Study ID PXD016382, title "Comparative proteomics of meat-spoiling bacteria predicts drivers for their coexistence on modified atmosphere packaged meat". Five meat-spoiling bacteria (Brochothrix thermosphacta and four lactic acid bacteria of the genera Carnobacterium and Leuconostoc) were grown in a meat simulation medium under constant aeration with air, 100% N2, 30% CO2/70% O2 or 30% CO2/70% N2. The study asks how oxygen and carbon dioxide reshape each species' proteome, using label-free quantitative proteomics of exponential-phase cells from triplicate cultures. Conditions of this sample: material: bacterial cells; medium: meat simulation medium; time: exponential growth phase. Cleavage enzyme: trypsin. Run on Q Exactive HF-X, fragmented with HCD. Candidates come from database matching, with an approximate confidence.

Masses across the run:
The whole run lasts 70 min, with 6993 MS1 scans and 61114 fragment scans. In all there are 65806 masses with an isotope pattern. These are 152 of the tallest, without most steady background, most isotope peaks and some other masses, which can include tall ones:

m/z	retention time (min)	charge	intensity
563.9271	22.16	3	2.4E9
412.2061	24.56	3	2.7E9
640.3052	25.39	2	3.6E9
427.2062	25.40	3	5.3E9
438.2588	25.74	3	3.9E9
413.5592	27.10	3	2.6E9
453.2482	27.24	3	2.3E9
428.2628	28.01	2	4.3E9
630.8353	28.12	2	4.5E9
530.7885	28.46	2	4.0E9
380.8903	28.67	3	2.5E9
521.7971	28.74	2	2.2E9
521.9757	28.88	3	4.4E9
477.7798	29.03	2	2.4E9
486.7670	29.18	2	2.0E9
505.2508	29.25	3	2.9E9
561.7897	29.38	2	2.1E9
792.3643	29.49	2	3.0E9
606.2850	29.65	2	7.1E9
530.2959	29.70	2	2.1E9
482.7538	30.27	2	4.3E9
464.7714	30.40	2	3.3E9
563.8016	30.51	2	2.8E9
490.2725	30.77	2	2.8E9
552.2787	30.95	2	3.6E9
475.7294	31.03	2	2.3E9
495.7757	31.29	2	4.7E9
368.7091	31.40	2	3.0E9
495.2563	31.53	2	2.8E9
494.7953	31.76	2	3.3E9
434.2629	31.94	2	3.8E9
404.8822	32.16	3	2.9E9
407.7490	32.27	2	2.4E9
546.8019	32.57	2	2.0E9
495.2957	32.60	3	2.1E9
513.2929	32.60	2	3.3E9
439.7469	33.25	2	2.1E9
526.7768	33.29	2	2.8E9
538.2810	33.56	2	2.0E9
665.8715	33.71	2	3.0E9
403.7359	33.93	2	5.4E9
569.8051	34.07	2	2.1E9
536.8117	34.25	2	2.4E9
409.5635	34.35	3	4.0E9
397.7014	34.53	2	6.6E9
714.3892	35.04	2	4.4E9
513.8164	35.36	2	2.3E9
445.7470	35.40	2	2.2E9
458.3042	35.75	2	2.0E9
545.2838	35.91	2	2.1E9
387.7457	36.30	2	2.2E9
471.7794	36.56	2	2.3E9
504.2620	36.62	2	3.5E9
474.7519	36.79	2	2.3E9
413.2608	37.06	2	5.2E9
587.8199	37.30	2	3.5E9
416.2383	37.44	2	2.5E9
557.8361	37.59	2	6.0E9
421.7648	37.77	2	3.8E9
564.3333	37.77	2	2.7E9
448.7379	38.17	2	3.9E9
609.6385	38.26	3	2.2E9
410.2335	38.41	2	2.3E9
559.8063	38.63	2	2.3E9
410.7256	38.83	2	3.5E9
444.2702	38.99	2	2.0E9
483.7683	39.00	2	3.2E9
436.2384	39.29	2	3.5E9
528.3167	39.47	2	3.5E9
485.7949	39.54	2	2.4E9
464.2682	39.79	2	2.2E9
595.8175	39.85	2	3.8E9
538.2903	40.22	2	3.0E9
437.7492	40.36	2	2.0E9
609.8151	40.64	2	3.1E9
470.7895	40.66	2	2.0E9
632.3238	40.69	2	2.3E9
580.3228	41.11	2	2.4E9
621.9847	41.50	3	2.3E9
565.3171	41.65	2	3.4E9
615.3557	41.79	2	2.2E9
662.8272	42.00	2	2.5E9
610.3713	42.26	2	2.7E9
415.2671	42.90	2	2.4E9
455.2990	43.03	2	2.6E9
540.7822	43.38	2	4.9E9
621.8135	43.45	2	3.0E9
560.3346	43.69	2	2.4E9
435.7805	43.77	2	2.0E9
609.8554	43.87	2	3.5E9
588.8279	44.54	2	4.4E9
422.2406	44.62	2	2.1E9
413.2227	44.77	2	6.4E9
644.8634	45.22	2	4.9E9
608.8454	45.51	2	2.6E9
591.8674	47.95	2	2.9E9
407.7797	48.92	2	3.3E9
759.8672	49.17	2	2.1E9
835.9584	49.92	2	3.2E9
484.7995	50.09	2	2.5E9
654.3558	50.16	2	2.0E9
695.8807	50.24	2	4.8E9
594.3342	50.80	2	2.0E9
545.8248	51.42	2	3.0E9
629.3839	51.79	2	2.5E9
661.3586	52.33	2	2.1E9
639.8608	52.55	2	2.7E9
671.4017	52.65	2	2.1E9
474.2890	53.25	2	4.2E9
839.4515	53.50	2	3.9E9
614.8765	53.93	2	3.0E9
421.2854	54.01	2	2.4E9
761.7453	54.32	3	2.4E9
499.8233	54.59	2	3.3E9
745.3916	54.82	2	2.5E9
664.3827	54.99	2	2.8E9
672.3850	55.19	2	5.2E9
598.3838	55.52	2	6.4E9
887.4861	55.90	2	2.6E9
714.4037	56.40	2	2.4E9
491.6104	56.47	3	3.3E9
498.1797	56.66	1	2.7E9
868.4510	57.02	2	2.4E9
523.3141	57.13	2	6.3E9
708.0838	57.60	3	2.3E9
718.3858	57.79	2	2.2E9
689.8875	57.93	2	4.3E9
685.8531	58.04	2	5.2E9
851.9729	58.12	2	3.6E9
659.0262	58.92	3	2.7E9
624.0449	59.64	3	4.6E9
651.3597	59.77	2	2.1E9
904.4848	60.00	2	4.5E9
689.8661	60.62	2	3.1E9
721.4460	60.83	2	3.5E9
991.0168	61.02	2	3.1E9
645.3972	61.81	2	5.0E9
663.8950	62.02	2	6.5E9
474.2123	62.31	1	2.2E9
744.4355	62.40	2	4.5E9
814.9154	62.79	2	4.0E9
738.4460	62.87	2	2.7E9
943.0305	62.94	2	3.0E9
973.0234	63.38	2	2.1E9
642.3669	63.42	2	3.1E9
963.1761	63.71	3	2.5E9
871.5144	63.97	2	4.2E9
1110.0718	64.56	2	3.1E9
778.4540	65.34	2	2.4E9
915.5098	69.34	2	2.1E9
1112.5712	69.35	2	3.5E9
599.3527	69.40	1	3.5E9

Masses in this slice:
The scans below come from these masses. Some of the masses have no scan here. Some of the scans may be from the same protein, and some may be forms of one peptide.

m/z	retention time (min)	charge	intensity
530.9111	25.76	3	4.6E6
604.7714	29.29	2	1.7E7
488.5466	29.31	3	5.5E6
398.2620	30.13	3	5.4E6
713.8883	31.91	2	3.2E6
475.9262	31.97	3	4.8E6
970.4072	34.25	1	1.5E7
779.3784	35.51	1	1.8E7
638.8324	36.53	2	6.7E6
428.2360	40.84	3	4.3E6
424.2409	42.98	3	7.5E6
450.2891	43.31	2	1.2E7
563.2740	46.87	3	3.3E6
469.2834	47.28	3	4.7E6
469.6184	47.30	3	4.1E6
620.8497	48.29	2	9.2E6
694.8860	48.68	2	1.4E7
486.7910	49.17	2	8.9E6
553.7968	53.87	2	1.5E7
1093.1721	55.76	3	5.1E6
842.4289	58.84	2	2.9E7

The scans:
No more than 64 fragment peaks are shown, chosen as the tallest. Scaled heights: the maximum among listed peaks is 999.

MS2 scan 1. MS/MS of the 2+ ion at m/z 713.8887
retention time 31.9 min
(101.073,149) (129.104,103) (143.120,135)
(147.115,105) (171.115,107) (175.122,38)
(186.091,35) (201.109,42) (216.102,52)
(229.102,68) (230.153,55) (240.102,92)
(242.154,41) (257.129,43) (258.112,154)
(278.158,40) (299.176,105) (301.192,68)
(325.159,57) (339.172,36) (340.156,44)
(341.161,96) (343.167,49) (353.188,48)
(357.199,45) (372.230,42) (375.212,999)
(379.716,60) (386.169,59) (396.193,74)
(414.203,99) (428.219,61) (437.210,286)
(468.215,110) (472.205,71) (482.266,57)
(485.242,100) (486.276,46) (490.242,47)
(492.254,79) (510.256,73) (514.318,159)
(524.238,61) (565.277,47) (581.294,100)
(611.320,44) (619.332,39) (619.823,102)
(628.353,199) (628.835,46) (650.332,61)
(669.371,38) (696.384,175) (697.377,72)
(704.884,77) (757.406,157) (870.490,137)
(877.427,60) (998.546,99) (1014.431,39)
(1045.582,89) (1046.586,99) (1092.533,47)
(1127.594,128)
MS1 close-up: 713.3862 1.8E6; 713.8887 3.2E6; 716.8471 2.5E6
Best candidate: GLQEQLENPNRK picked at isotope +1, probability 99%
Protein: NAD(P)/FAD-dependent oxidoreductase (MX635_09690, A0AAW8RC38)
Fragment matches: immonium Q (101.073), y1-H2O (129.104), a2 (143.120), y1 (147.115), b2 (171.115), b3 (299.176), int QEQ (386.169), b4 (428.219), int QLEN (485.242), y4 (514.318), y10-H2O++ (619.332), y10-NH3++ (619.823), y5 (628.353), b6 (669.371), y6 (757.406), y7 (870.490), y8 (998.546), y9 (1127.594)

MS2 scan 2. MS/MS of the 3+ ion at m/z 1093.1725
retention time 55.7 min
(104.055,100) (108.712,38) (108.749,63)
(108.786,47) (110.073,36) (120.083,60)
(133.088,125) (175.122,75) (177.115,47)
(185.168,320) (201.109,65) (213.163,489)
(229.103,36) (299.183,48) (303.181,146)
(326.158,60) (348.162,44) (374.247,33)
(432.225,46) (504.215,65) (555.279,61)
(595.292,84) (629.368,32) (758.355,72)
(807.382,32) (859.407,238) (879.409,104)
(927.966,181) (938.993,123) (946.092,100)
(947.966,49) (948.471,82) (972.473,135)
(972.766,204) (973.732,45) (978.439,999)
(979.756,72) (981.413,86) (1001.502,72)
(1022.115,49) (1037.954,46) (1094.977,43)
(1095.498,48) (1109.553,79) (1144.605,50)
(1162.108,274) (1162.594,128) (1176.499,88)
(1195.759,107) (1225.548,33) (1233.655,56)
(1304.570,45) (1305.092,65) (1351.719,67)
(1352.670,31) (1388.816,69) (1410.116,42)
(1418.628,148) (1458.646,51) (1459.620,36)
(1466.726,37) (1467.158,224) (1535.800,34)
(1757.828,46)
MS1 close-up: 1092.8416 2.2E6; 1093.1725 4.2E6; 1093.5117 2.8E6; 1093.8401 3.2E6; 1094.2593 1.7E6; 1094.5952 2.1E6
Best candidate: VIMPPMGTNFANMDGSFNNEHITYYEQR picked at isotope +1, probability 99%
Protein: NAD(P)/FAD-dependent oxidoreductase (MX635_09690, A0AAW8RC38)
Fragment matches: immonium M (104.055), immonium H (110.073), immonium F (120.083), y1 (175.122), a2 (185.168), int MP-CO (201.109), b2 (213.163), int MP (229.103), y2 (303.181), int MPP (326.158), y3 (432.225), y8++ (555.279), y4 (595.292), y5 (758.355), y12++ (807.382), y6 (859.407), y14++ (879.409), y25+++ (978.439), y26+++ (1022.115), y18++ (1094.977), y8 (1109.553), y20++ (1225.548), y22++ (1304.570), y24-NH3++ (1410.116), y24++ (1418.628), y25-NH3++ (1458.646), y25++ (1467.158), y14 (1757.828)

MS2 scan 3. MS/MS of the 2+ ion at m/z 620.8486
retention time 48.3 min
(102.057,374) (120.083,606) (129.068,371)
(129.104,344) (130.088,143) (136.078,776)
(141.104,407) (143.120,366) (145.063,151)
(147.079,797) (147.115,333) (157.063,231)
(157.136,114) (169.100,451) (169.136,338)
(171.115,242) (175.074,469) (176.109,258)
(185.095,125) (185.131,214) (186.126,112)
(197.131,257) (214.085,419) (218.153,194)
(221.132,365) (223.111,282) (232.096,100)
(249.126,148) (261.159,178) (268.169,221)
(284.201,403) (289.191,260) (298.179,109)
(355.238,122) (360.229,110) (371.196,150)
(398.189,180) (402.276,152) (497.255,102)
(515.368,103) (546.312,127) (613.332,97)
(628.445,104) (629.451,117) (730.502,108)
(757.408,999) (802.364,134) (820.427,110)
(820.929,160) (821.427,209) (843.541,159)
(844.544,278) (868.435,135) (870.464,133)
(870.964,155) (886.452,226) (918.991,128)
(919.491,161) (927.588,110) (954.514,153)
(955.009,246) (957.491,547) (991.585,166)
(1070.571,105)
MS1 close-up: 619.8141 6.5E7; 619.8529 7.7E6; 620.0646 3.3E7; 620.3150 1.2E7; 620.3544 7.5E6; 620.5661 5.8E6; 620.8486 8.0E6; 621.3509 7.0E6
Best candidate: GLIAEPNWVNK, probability 99%
Protein: NAD(P)/FAD-dependent oxidoreductase (MX635_09690, A0AAW8RC38)
Fragment matches: immonium E (102.057), y1-H2O (129.104), y1-NH3 (130.088), a2 (143.120), y1 (147.115), b2 (171.115), y2 (261.159), b3 (284.201), b4 (355.238), y3 (360.229), int PNW (398.189), int PNWV (497.255), y4 (546.312), y6 (757.408), y7-H2O (868.435), y7 (886.452), y8 (957.491), y9 (1070.571)
Likely interfering peptide: FTM(+15.99)NTLLLAAK [z=2] - y2 (218.153), b2 (249.126), y3 (289.191), y4 (402.276), y6 (628.445), y8 (843.541)

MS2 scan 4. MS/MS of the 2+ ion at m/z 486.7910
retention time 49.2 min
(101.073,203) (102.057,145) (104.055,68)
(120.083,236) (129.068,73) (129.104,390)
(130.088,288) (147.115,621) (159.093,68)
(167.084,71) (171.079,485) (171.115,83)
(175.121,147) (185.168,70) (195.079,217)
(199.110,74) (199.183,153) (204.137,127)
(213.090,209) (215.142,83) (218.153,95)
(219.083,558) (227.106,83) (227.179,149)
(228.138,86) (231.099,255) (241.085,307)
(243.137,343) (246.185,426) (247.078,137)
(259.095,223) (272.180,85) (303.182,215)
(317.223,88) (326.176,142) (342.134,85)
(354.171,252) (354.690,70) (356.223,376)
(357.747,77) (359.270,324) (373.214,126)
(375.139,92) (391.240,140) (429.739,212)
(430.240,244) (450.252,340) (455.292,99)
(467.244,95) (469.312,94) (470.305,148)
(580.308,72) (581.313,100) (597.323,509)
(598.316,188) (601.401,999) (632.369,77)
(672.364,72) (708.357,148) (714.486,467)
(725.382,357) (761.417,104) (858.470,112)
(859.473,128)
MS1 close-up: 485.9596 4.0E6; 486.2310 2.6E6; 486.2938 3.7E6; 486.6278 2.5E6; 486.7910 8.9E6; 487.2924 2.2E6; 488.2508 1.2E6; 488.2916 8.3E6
Best candidate: EEILEIVK, probability 85%
Protein: NAD(P)/FAD-dependent oxidoreductase (MX635_09690, A0AAW8RC38)
Fragment matches: a1 (102.057), y1-H2O (129.104), y1-NH3 (130.088), y1 (147.115), a2 (231.099), b2-H2O (241.085), y2 (246.185), b2 (259.095), b3-H2O (354.171), int EIL (356.223), y6++ (357.747), y3 (359.270), int LEIV (455.292), int ILEI (469.312), y4-H2O (470.305), y5 (601.401), y6 (714.486)
Likely interfering peptide: DMQFFGAR [z=2] - y1 (175.121), b2 (247.078), y3 (303.182), b3 (375.139), y4 (450.252), y5 (597.323), y6 (725.382)

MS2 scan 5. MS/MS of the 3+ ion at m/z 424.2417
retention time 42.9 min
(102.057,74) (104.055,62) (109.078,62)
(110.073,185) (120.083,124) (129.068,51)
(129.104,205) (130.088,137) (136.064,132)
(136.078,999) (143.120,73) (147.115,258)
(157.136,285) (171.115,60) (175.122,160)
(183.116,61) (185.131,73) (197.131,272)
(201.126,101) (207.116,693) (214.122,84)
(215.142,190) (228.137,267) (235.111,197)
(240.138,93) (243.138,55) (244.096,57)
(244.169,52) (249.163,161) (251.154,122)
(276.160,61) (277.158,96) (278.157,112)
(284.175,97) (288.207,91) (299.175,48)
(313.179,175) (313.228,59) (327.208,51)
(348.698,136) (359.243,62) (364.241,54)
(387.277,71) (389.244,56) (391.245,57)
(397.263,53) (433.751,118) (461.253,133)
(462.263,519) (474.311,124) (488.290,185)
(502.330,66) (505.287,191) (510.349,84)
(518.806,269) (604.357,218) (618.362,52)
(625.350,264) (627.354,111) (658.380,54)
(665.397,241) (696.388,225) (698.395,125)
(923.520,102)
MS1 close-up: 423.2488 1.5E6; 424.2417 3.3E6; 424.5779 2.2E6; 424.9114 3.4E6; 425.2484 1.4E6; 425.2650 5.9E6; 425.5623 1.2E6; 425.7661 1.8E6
Best candidate: AYLGGLAHEIAR, probability 99%
Protein: NAD(P)/FAD-dependent oxidoreductase (MX635_09690, A0AAW8RC38)
Fragment matches: immonium E (102.057), immonium H (110.073), immonium Y (136.078), int LG-CO (143.120), int LA-CO (157.136), int LG (171.115), y1 (175.122), int LA (185.131), a2 (207.116), int EI-CO (215.142), int LGG (228.137), b2 (235.111), int EI (243.138), int YL-CO (249.163), int YL (277.158), int GGLA (299.175), y5++ (313.179), y6++ (348.698), y3 (359.243), y8++ (433.751), y9++ (462.263), y4 (488.290), y10++ (518.806), y5 (625.350), y6 (696.388), y9 (923.520)

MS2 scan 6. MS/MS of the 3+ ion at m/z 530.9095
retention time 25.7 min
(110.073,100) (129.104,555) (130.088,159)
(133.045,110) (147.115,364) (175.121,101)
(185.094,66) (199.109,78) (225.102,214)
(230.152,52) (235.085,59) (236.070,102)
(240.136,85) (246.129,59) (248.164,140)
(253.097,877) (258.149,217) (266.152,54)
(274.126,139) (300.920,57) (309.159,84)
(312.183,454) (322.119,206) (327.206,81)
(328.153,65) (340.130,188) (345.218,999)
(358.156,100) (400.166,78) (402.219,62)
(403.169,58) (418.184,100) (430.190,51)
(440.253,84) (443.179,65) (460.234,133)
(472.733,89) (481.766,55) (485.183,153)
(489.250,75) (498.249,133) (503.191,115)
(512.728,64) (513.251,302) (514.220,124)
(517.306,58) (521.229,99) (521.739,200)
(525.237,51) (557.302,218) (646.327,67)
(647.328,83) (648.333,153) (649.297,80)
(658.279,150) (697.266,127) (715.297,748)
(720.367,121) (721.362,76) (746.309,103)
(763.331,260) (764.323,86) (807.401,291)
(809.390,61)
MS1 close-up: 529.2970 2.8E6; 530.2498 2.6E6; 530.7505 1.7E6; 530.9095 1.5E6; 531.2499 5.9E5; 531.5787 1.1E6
Best candidate: KC(+57.02)ISC(+57.02)NIGC(+57.02)ADHR, probability 99%
Protein: NAD(P)/FAD-dependent oxidoreductase (MX635_09690, A0AAW8RC38)
Fragment matches: immonium H (110.073), immonium C(cam) (133.045), y1 (175.121), y2 (312.183), y6++ (358.156), b3 (402.219), b7-NH3++ (430.190), b4 (489.250), y4 (498.249), parent-NH3+++ (525.237), b5 (649.297), y5 (658.279), y6 (715.297), b6-NH3 (746.309), b6 (763.331)
Likely interfering peptide: DHSYPDPTK [z=2] - y1 (147.115), y2 (248.164), b2 (253.097), b3 (340.130), y3 (345.218), b4 (503.191), y5 (557.302), y6 (720.367), y7 (807.401)

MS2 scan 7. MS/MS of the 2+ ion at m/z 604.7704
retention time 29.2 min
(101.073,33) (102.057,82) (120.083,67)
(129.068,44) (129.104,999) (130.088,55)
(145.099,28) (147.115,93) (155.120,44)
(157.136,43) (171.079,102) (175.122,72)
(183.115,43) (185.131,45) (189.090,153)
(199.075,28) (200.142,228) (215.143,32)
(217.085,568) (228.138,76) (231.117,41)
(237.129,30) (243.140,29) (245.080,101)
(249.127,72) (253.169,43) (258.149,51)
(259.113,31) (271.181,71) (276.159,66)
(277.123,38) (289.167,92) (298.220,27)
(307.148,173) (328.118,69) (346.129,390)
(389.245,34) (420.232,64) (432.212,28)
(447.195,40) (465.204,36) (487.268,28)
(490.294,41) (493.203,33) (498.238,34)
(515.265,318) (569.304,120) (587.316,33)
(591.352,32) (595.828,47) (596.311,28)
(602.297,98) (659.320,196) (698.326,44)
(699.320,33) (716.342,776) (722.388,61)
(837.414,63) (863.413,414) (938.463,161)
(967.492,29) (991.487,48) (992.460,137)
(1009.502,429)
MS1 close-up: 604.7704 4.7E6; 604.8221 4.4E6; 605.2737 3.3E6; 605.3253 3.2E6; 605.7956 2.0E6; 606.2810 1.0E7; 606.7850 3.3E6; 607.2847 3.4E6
Best candidate: TDEFGGSPENR, probability 99%
Protein: NAD(P)/FAD-dependent oxidoreductase (MX635_09690, A0AAW8RC38)
Fragment matches: immonium E (102.057), immonium F (120.083), y1 (175.122), a2 (189.090), b2-H2O (199.075), b2 (217.085), int DE (245.080), int EF-CO (249.127), int EF-H2O (259.113), int EF (277.123), y2 (289.167), b3-H2O (328.118), b3 (346.129), y8++ (432.212), a4 (465.204), b4 (493.203), y4-NH3 (498.238), y4 (515.265), y5 (602.297), y6 (659.320), y7-H2O (698.326), y7-NH3 (699.320), y7 (716.342), y8 (863.413), y9 (992.460)

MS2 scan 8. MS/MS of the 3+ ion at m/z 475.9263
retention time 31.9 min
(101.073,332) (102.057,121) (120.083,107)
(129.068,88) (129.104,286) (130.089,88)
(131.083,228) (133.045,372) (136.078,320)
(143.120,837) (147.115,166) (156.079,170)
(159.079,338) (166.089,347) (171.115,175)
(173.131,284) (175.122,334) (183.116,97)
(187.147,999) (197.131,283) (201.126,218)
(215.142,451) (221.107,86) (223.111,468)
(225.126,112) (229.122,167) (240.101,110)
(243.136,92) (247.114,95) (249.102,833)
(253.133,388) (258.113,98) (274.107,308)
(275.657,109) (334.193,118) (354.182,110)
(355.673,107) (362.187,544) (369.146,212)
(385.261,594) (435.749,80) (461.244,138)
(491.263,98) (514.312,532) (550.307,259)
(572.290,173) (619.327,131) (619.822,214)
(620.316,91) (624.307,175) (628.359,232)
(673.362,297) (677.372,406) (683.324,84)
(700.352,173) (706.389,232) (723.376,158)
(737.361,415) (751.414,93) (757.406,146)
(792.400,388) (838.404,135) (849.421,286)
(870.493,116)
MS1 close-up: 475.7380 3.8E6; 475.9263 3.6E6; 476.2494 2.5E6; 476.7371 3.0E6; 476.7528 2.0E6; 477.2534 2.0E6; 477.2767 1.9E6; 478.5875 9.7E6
Best candidate: GLQEQLENPNRK, probability 99%
Protein: NAD(P)/FAD-dependent oxidoreductase (MX635_09690, A0AAW8RC38)
Fragment matches: immonium Q (101.073), immonium E (102.057), y1-H2O (129.104), y1-NH3 (130.089), a2 (143.120), y1 (147.115), b2 (171.115), y7++ (435.749), y8-NH3++ (491.263), y4 (514.312), y10-H2O++ (619.327), y10-NH3++ (619.822), y5 (628.359), y6 (757.406), y7 (870.493)
Likely interfering peptide: TGDYEPIR [z=2] - b2 (159.079), y1 (175.122), b3 (274.107), y3 (385.261), y5 (677.372), y6 (792.400), y7 (849.421)

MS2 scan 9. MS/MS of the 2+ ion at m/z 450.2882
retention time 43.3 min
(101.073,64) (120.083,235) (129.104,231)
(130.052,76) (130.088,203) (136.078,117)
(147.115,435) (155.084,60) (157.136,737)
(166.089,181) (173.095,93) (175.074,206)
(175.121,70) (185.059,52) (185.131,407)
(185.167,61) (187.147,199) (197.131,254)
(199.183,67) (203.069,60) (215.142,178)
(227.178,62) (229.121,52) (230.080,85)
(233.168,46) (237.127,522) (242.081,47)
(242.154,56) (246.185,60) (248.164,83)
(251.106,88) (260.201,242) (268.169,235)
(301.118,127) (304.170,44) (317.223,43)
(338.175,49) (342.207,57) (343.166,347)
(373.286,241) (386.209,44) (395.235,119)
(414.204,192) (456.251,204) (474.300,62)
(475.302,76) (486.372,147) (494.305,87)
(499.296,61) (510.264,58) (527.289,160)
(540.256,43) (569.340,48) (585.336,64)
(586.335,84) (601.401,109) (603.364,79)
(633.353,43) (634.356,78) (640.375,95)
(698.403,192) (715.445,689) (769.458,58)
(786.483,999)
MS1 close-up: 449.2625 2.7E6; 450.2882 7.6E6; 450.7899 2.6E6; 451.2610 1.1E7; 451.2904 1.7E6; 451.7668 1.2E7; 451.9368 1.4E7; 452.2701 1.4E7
Best candidate: IANDILLK, probability 99%
Protein: NAD(P)/FAD-dependent oxidoreductase (MX635_09690, A0AAW8RC38)
Fragment matches: y1-H2O (129.104), y1-NH3 (130.088), y1 (147.115), a2 (157.136), b2 (185.131), int IL-CO (199.183), int IL (227.178), int DI (229.121), int ND (230.080), y2 (260.201), int AND (301.118), int DIL (342.207), int NDI (343.166), y3 (373.286), a4 (386.209), b4 (414.204), int NDIL (456.251), y4 (486.372), a5 (499.296), b5-NH3 (510.264), b5 (527.289), y5 (601.401), b6 (640.375), y6 (715.445), y7-NH3 (769.458), y7 (786.483)

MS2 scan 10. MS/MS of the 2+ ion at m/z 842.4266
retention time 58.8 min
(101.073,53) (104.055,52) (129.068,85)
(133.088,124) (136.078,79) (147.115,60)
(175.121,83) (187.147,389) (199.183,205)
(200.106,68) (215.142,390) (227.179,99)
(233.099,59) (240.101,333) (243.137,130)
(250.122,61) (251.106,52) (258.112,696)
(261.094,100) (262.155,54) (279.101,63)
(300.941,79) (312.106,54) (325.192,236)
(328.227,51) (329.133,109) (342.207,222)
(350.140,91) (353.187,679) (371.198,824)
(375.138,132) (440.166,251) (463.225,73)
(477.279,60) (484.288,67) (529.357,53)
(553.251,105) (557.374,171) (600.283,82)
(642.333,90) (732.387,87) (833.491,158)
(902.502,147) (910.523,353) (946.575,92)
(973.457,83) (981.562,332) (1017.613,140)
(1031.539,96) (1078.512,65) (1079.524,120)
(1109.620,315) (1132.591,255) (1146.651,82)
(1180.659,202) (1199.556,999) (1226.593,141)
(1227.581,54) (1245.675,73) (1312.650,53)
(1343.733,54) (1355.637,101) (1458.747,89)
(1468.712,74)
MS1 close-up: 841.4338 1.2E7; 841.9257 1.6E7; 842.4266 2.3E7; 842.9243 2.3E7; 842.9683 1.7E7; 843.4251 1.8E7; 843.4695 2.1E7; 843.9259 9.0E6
Best candidate: MENYEAIFEPLTVK, probability 90%; alternatively EQLIPEAMENFSFK picked at isotope +1, probability 5%
More than one sequence is compatible with the scan.
Protein: NAD(P)/FAD-dependent oxidoreductase (MX635_09690, A0AAW8RC38)
Fragment matches for the first candidate: immonium M (104.055), immonium Y (136.078), y1 (147.115), a2 (233.099), b2 (261.094), b3 (375.138), y5 (557.374), y7 (833.491), y8 (946.575), y9 (1017.613), y10 (1146.651)

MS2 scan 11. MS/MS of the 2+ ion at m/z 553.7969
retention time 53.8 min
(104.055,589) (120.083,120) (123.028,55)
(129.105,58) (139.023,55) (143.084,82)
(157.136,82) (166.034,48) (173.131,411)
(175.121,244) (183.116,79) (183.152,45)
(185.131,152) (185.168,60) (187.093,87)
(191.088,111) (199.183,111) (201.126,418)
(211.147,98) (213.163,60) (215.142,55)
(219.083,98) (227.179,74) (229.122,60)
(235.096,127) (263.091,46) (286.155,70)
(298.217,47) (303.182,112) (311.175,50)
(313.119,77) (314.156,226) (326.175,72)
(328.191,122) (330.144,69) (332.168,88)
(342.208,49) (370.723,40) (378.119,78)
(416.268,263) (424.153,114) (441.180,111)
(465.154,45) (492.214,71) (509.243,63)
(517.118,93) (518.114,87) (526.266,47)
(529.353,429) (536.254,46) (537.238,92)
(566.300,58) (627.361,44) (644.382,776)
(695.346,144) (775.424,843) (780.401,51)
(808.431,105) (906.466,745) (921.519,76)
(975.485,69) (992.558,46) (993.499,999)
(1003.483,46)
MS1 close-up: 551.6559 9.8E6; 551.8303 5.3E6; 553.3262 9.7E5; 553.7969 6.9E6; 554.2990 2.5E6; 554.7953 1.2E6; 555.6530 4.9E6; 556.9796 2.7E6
Best candidate: ISMMDIIQR, probability 99%
Protein: NAD(P)/FAD-dependent oxidoreductase (MX635_09690, A0AAW8RC38)
Fragment matches: immonium M (104.055), a2 (173.131), y1 (175.121), b2-H2O (183.116), int SM-CO (191.088), int II-CO (199.183), b2 (201.126), int SM (219.083), int II (227.179), int DI (229.122), int MM-CO (235.096), int MM (263.091), y2-NH3 (286.155), y2 (303.182), b3-H2O (314.156), b3 (332.168), int DII (342.208), int MMD (378.119), y3 (416.268), int SMMD (465.154), y4 (529.353), y5-NH3 (627.361), y5 (644.382), y6 (775.424), y7 (906.466), y8-H2O (975.485), y8 (993.499)
Likely interfering peptide: IALIELYDR [z=2] - b2 (185.131), b3 (298.217), y4 (566.300), y5 (695.346), y6 (808.431), y7 (921.519), y8 (992.558)

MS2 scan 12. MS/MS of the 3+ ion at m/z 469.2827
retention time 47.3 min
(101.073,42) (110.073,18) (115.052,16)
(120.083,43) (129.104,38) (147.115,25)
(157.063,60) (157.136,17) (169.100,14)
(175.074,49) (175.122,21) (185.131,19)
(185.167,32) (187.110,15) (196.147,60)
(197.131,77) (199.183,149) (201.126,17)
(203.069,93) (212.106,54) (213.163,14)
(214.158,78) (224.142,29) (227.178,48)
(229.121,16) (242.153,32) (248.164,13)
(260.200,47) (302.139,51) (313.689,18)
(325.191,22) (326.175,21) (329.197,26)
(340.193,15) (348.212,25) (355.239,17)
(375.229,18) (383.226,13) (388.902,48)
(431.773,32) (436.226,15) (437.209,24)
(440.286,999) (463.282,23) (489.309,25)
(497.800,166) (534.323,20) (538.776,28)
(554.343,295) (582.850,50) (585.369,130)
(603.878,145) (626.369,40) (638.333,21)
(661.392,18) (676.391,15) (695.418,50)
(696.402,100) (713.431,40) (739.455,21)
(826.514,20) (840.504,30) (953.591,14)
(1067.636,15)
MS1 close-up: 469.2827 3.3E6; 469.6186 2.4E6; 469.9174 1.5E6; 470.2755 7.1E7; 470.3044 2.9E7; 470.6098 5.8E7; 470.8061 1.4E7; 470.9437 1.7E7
Best candidate: QLPNLTIHLQTK, probability 90%
Protein: NAD(P)/FAD-dependent oxidoreductase (MX635_09690, A0AAW8RC38)
Fragment matches: a1 (101.073), immonium H (110.073), y1-H2O (129.104), y1 (147.115), a2 (214.158), b2-H2O (224.142), b2 (242.153), y2 (248.164), y5++ (313.689), y10+++ (388.902), b4-NH3 (436.226), parent-H2O+++ (463.282), y4 (489.309), y9++ (534.323), y10++ (582.850), y5 (626.369), y6 (739.455), y7 (840.504), y8 (953.591), y9 (1067.636)

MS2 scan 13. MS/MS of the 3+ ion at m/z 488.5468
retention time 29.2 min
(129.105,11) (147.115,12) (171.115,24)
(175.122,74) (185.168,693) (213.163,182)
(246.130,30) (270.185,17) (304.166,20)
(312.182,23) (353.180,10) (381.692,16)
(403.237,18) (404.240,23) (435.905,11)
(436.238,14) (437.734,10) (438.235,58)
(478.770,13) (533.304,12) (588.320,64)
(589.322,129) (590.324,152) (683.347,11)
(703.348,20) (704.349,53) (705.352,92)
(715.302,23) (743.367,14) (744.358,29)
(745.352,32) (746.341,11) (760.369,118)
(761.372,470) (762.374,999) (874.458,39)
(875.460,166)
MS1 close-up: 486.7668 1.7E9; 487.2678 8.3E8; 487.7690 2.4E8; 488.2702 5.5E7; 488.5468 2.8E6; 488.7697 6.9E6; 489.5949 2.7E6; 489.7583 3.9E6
Best candidate: C(+57.02)ISC(+57.02)NIGC(+57.02)ADHR picked at isotope +1, probability 40%
Protein: NAD(P)/FAD-dependent oxidoreductase (MX635_09690, A0AAW8RC38), if the peptide is right
Fragment matches: y1 (175.122), a2 (246.130), y2 (312.182), y6 (715.302)

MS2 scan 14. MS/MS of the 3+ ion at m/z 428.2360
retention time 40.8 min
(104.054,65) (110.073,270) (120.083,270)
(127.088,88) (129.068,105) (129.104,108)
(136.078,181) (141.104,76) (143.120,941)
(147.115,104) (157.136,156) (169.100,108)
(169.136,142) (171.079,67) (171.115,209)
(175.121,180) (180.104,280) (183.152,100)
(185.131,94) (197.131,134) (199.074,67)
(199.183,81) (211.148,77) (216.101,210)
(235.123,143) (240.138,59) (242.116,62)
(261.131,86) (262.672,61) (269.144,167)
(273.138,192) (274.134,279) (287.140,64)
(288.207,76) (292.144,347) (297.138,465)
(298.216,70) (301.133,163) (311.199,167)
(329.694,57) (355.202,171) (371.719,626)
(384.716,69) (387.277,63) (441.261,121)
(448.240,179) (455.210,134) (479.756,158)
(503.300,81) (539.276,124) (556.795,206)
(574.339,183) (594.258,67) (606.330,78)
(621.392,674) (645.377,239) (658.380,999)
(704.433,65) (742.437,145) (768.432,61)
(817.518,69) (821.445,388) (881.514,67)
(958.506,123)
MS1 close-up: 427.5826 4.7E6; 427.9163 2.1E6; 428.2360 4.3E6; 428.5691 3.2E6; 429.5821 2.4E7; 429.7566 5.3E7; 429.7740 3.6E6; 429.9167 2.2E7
Best candidate: AVGPHYPIC(+57.02)LR, probability 99%
Protein: NAD(P)/FAD-dependent oxidoreductase (MX635_09690, A0AAW8RC38)
Fragment matches: immonium H (110.073), immonium Y (136.078), a2 (143.120), b2 (171.115), y1 (175.121), y2 (288.207), int GPH (292.144), y5++ (329.694), y3 (448.240), int GPHY (455.210), y7++ (479.756), y9++ (556.795), y10++ (606.330), y5 (658.380), y6 (821.445), y7 (958.506)

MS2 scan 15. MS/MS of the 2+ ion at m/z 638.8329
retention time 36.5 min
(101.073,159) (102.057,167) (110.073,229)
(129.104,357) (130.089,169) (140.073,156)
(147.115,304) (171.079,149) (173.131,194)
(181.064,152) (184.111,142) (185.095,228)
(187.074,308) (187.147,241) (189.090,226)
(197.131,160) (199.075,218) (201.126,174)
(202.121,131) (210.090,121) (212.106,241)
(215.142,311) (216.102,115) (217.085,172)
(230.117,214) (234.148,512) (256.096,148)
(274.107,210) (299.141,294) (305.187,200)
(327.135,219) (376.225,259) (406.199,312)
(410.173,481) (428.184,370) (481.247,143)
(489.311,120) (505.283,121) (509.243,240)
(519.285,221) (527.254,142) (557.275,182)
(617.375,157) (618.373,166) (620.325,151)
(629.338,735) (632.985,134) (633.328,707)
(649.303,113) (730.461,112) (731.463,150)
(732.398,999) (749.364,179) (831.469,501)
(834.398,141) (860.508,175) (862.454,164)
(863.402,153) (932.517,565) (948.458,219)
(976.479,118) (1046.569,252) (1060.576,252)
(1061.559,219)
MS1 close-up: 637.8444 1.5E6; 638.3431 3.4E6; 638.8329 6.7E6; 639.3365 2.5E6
Best candidate: ESGATVVNLGDSK, probability 99%
Protein: NAD(P)/FAD-dependent oxidoreductase (MX635_09690, A0AAW8RC38)
Fragment matches: a1 (102.057), y1-H2O (129.104), y1-NH3 (130.089), y1 (147.115), int TV-CO (173.131), a2 (189.090), b2-H2O (199.075), int TV (201.126), int GAT-H2O (212.106), int SGA (216.102), b2 (217.085), int GAT (230.117), y2 (234.148), b3-H2O (256.096), b3 (274.107), b4-H2O (327.135), y4 (406.199), b5-H2O (428.184), y5 (519.285), b6-H2O (527.254), y6 (633.328), y7 (732.398), y8 (831.469), y9 (932.517), y11 (1060.576)

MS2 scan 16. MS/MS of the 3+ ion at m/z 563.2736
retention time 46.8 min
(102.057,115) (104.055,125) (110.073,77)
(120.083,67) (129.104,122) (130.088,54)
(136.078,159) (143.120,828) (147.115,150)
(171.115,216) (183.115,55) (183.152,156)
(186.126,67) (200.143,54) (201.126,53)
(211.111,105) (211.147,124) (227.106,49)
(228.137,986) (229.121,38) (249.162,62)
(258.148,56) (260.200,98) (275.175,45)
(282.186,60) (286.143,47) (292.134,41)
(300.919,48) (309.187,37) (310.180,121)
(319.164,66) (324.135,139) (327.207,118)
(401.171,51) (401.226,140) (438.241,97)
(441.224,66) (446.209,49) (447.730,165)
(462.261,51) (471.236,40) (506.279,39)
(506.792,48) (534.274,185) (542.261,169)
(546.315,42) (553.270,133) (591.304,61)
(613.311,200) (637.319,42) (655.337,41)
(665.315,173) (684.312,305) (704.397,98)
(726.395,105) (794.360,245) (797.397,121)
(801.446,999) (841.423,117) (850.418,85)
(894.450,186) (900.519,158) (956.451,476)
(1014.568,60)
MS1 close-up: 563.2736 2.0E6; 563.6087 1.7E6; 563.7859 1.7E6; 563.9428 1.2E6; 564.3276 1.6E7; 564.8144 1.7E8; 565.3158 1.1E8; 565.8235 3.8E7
Best candidate: ADHPLMEPLMDYQK, probability 99%
Protein: a variant or close relative of NAD(P)/FAD-dependent oxidoreductase (MX635_09690, A0AAW8RC38)
Fragment matches: immonium E (102.057), immonium M (104.055), immonium H (110.073), y1-H2O (129.104), y1-NH3 (130.088), immonium Y (136.078), y1 (147.115), y3-NH3++ (211.111), y2-NH3 (258.148), y2 (275.175), b3 (324.135), y3 (438.241), b8++ (446.209), y7++ (447.730), int PLME (471.236), a5 (506.279), b5 (534.274), y4 (553.270), a6 (637.319), b6 (665.315), y5 (684.312), b7 (794.360), y6 (797.397), y7 (894.450)
Likely interfering peptide: GIDDIATMYK [z=2] - b2 (171.115), b3 (286.143), y2 (310.180), b4 (401.171), y3 (441.224), y5 (613.311), y6 (726.395), y7 (841.423), y8 (956.451)

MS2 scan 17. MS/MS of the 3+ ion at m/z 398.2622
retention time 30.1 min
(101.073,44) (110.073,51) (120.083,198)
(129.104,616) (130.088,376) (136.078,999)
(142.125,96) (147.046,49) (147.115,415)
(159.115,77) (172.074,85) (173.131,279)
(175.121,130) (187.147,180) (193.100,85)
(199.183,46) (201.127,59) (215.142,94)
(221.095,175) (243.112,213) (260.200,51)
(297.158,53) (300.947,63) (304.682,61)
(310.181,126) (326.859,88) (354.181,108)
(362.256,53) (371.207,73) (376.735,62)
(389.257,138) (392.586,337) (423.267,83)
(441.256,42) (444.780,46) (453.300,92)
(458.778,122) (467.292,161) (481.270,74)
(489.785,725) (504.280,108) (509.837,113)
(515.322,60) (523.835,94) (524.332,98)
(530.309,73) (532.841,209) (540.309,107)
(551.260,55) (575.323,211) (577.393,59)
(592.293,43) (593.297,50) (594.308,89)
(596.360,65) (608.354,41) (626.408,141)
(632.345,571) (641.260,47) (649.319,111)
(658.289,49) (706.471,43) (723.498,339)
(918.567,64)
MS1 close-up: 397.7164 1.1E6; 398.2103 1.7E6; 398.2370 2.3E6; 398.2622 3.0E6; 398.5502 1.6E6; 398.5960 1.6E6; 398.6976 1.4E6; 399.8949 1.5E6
Best candidate: KGNAVPRPLLK, probability 99%
Protein: NAD(P)/FAD-dependent oxidoreductase (MX635_09690, A0AAW8RC38)
Fragment matches: y1-H2O (129.104), y1-NH3 (130.088), y1 (147.115), y3++ (187.147), int GNA (243.112), y2 (260.200), b4-NH3 (354.181), y6++ (362.256), b4 (371.207), parent-NH3+++ (392.586), b9-NH3++ (458.778), b9++ (467.292), b10-NH3++ (515.322), b10++ (523.835), y10-NH3++ (524.332), y10++ (532.841), int PRPLL (577.393), y6-NH3 (706.471), y6 (723.498)

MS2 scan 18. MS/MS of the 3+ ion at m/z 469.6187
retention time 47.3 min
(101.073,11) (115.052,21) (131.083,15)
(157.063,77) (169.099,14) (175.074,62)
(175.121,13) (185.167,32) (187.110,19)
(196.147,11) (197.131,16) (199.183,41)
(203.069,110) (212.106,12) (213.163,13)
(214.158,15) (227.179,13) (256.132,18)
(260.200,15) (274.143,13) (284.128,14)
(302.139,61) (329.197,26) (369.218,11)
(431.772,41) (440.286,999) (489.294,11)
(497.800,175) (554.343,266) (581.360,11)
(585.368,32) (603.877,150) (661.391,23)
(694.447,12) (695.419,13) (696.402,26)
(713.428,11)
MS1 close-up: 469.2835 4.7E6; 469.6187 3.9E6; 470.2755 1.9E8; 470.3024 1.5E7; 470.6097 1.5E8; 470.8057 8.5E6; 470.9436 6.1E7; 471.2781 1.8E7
Best candidate: QLPNLTIHLQTK picked at isotope +1, probability 55%
Protein: NAD(P)/FAD-dependent oxidoreductase (MX635_09690, A0AAW8RC38), if the peptide is right
Fragment matches: a1 (101.073), a2 (214.158), y4 (489.294)

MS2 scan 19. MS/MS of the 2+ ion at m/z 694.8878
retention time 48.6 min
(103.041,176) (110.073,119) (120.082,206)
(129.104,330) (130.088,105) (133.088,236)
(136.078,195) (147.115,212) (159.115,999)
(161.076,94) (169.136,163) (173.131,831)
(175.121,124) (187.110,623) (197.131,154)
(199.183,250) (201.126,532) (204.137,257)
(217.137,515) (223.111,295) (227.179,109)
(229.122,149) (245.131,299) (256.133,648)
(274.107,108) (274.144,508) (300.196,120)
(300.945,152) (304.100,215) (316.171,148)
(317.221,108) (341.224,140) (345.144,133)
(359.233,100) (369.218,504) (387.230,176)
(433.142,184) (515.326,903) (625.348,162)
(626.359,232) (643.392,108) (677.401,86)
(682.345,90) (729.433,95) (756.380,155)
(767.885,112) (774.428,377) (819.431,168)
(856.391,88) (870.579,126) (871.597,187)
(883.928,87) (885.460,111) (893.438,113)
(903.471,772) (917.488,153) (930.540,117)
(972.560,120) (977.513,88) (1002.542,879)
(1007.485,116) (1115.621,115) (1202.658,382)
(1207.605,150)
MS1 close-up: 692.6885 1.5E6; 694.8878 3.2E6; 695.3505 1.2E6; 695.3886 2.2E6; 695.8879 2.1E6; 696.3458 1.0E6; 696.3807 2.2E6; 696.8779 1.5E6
Best candidate: SVSIVEMQPTLGK, probability 99%
Protein: NAD(P)/FAD-dependent oxidoreductase (MX635_09690, A0AAW8RC38)
Fragment matches: y1-H2O (129.104), y1-NH3 (130.088), y1 (147.115), a2 (159.115), int SI-CO (173.131), b2 (187.110), int SI (201.126), y2 (204.137), int VE (229.122), b3-H2O (256.133), b3 (274.144), y3-NH3 (300.196), y3 (317.221), a4 (359.233), b4-H2O (369.218), b4 (387.230), y5 (515.326), y6-NH3 (626.359), y6 (643.392), y7 (774.428), y8-H2O (885.460), y8 (903.471), y9 (1002.542), y10 (1115.621), y11 (1202.658)

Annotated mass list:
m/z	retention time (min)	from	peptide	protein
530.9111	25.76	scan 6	KC(+57.02)ISC(+57.02)NIGC(+57.02)ADHR	NAD(P)/FAD-dependent oxidoreductase (A0AAW8RC38)
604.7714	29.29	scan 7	TDEFGGSPENR	NAD(P)/FAD-dependent oxidoreductase (A0AAW8RC38)
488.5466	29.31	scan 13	C(+57.02)ISC(+57.02)NIGC(+57.02)ADHR picked at isotope +1 (only a guess)	NAD(P)/FAD-dependent oxidoreductase (A0AAW8RC38), if the peptide is right
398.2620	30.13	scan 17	KGNAVPRPLLK	NAD(P)/FAD-dependent oxidoreductase (A0AAW8RC38)
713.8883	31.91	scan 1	GLQEQLENPNRK picked at isotope +1	NAD(P)/FAD-dependent oxidoreductase (A0AAW8RC38)
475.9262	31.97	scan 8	GLQEQLENPNRK	NAD(P)/FAD-dependent oxidoreductase (A0AAW8RC38)
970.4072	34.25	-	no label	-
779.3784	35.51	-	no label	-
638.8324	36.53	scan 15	ESGATVVNLGDSK	NAD(P)/FAD-dependent oxidoreductase (A0AAW8RC38)
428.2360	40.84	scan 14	AVGPHYPIC(+57.02)LR	NAD(P)/FAD-dependent oxidoreductase (A0AAW8RC38)
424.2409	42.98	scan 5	AYLGGLAHEIAR	NAD(P)/FAD-dependent oxidoreductase (A0AAW8RC38)
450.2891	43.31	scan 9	IANDILLK	NAD(P)/FAD-dependent oxidoreductase (A0AAW8RC38)
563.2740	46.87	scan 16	ADHPLMEPLMDYQK	a variant or close relative of NAD(P)/FAD-dependent oxidoreductase (A0AAW8RC38)
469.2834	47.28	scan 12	QLPNLTIHLQTK	NAD(P)/FAD-dependent oxidoreductase (A0AAW8RC38)
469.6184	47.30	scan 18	QLPNLTIHLQTK picked at isotope +1 (uncertain)	NAD(P)/FAD-dependent oxidoreductase (A0AAW8RC38), if the peptide is right
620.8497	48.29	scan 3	GLIAEPNWVNK	NAD(P)/FAD-dependent oxidoreductase (A0AAW8RC38)
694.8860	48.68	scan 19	SVSIVEMQPTLGK	NAD(P)/FAD-dependent oxidoreductase (A0AAW8RC38)
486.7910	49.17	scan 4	EEILEIVK	NAD(P)/FAD-dependent oxidoreductase (A0AAW8RC38)
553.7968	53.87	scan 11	ISMMDIIQR	NAD(P)/FAD-dependent oxidoreductase (A0AAW8RC38)
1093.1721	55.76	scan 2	VIMPPMGTNFANMDGSFNNEHITYYEQR picked at isotope +1	NAD(P)/FAD-dependent oxidoreductase (A0AAW8RC38)
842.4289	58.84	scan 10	MENYEAIFEPLTVK	NAD(P)/FAD-dependent oxidoreductase (A0AAW8RC38)

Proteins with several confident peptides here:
- Scans 1, 2, 3, 4, 5, 6, 7, 8, 9, 10, 11, 12, 14, 15, 16, 17 and 19: 16 peptides of NAD(P)/FAD-dependent oxidoreductase (MX635_09690, A0AAW8RC38) or of its close relatives. Scans 13 and 18 may belong here too.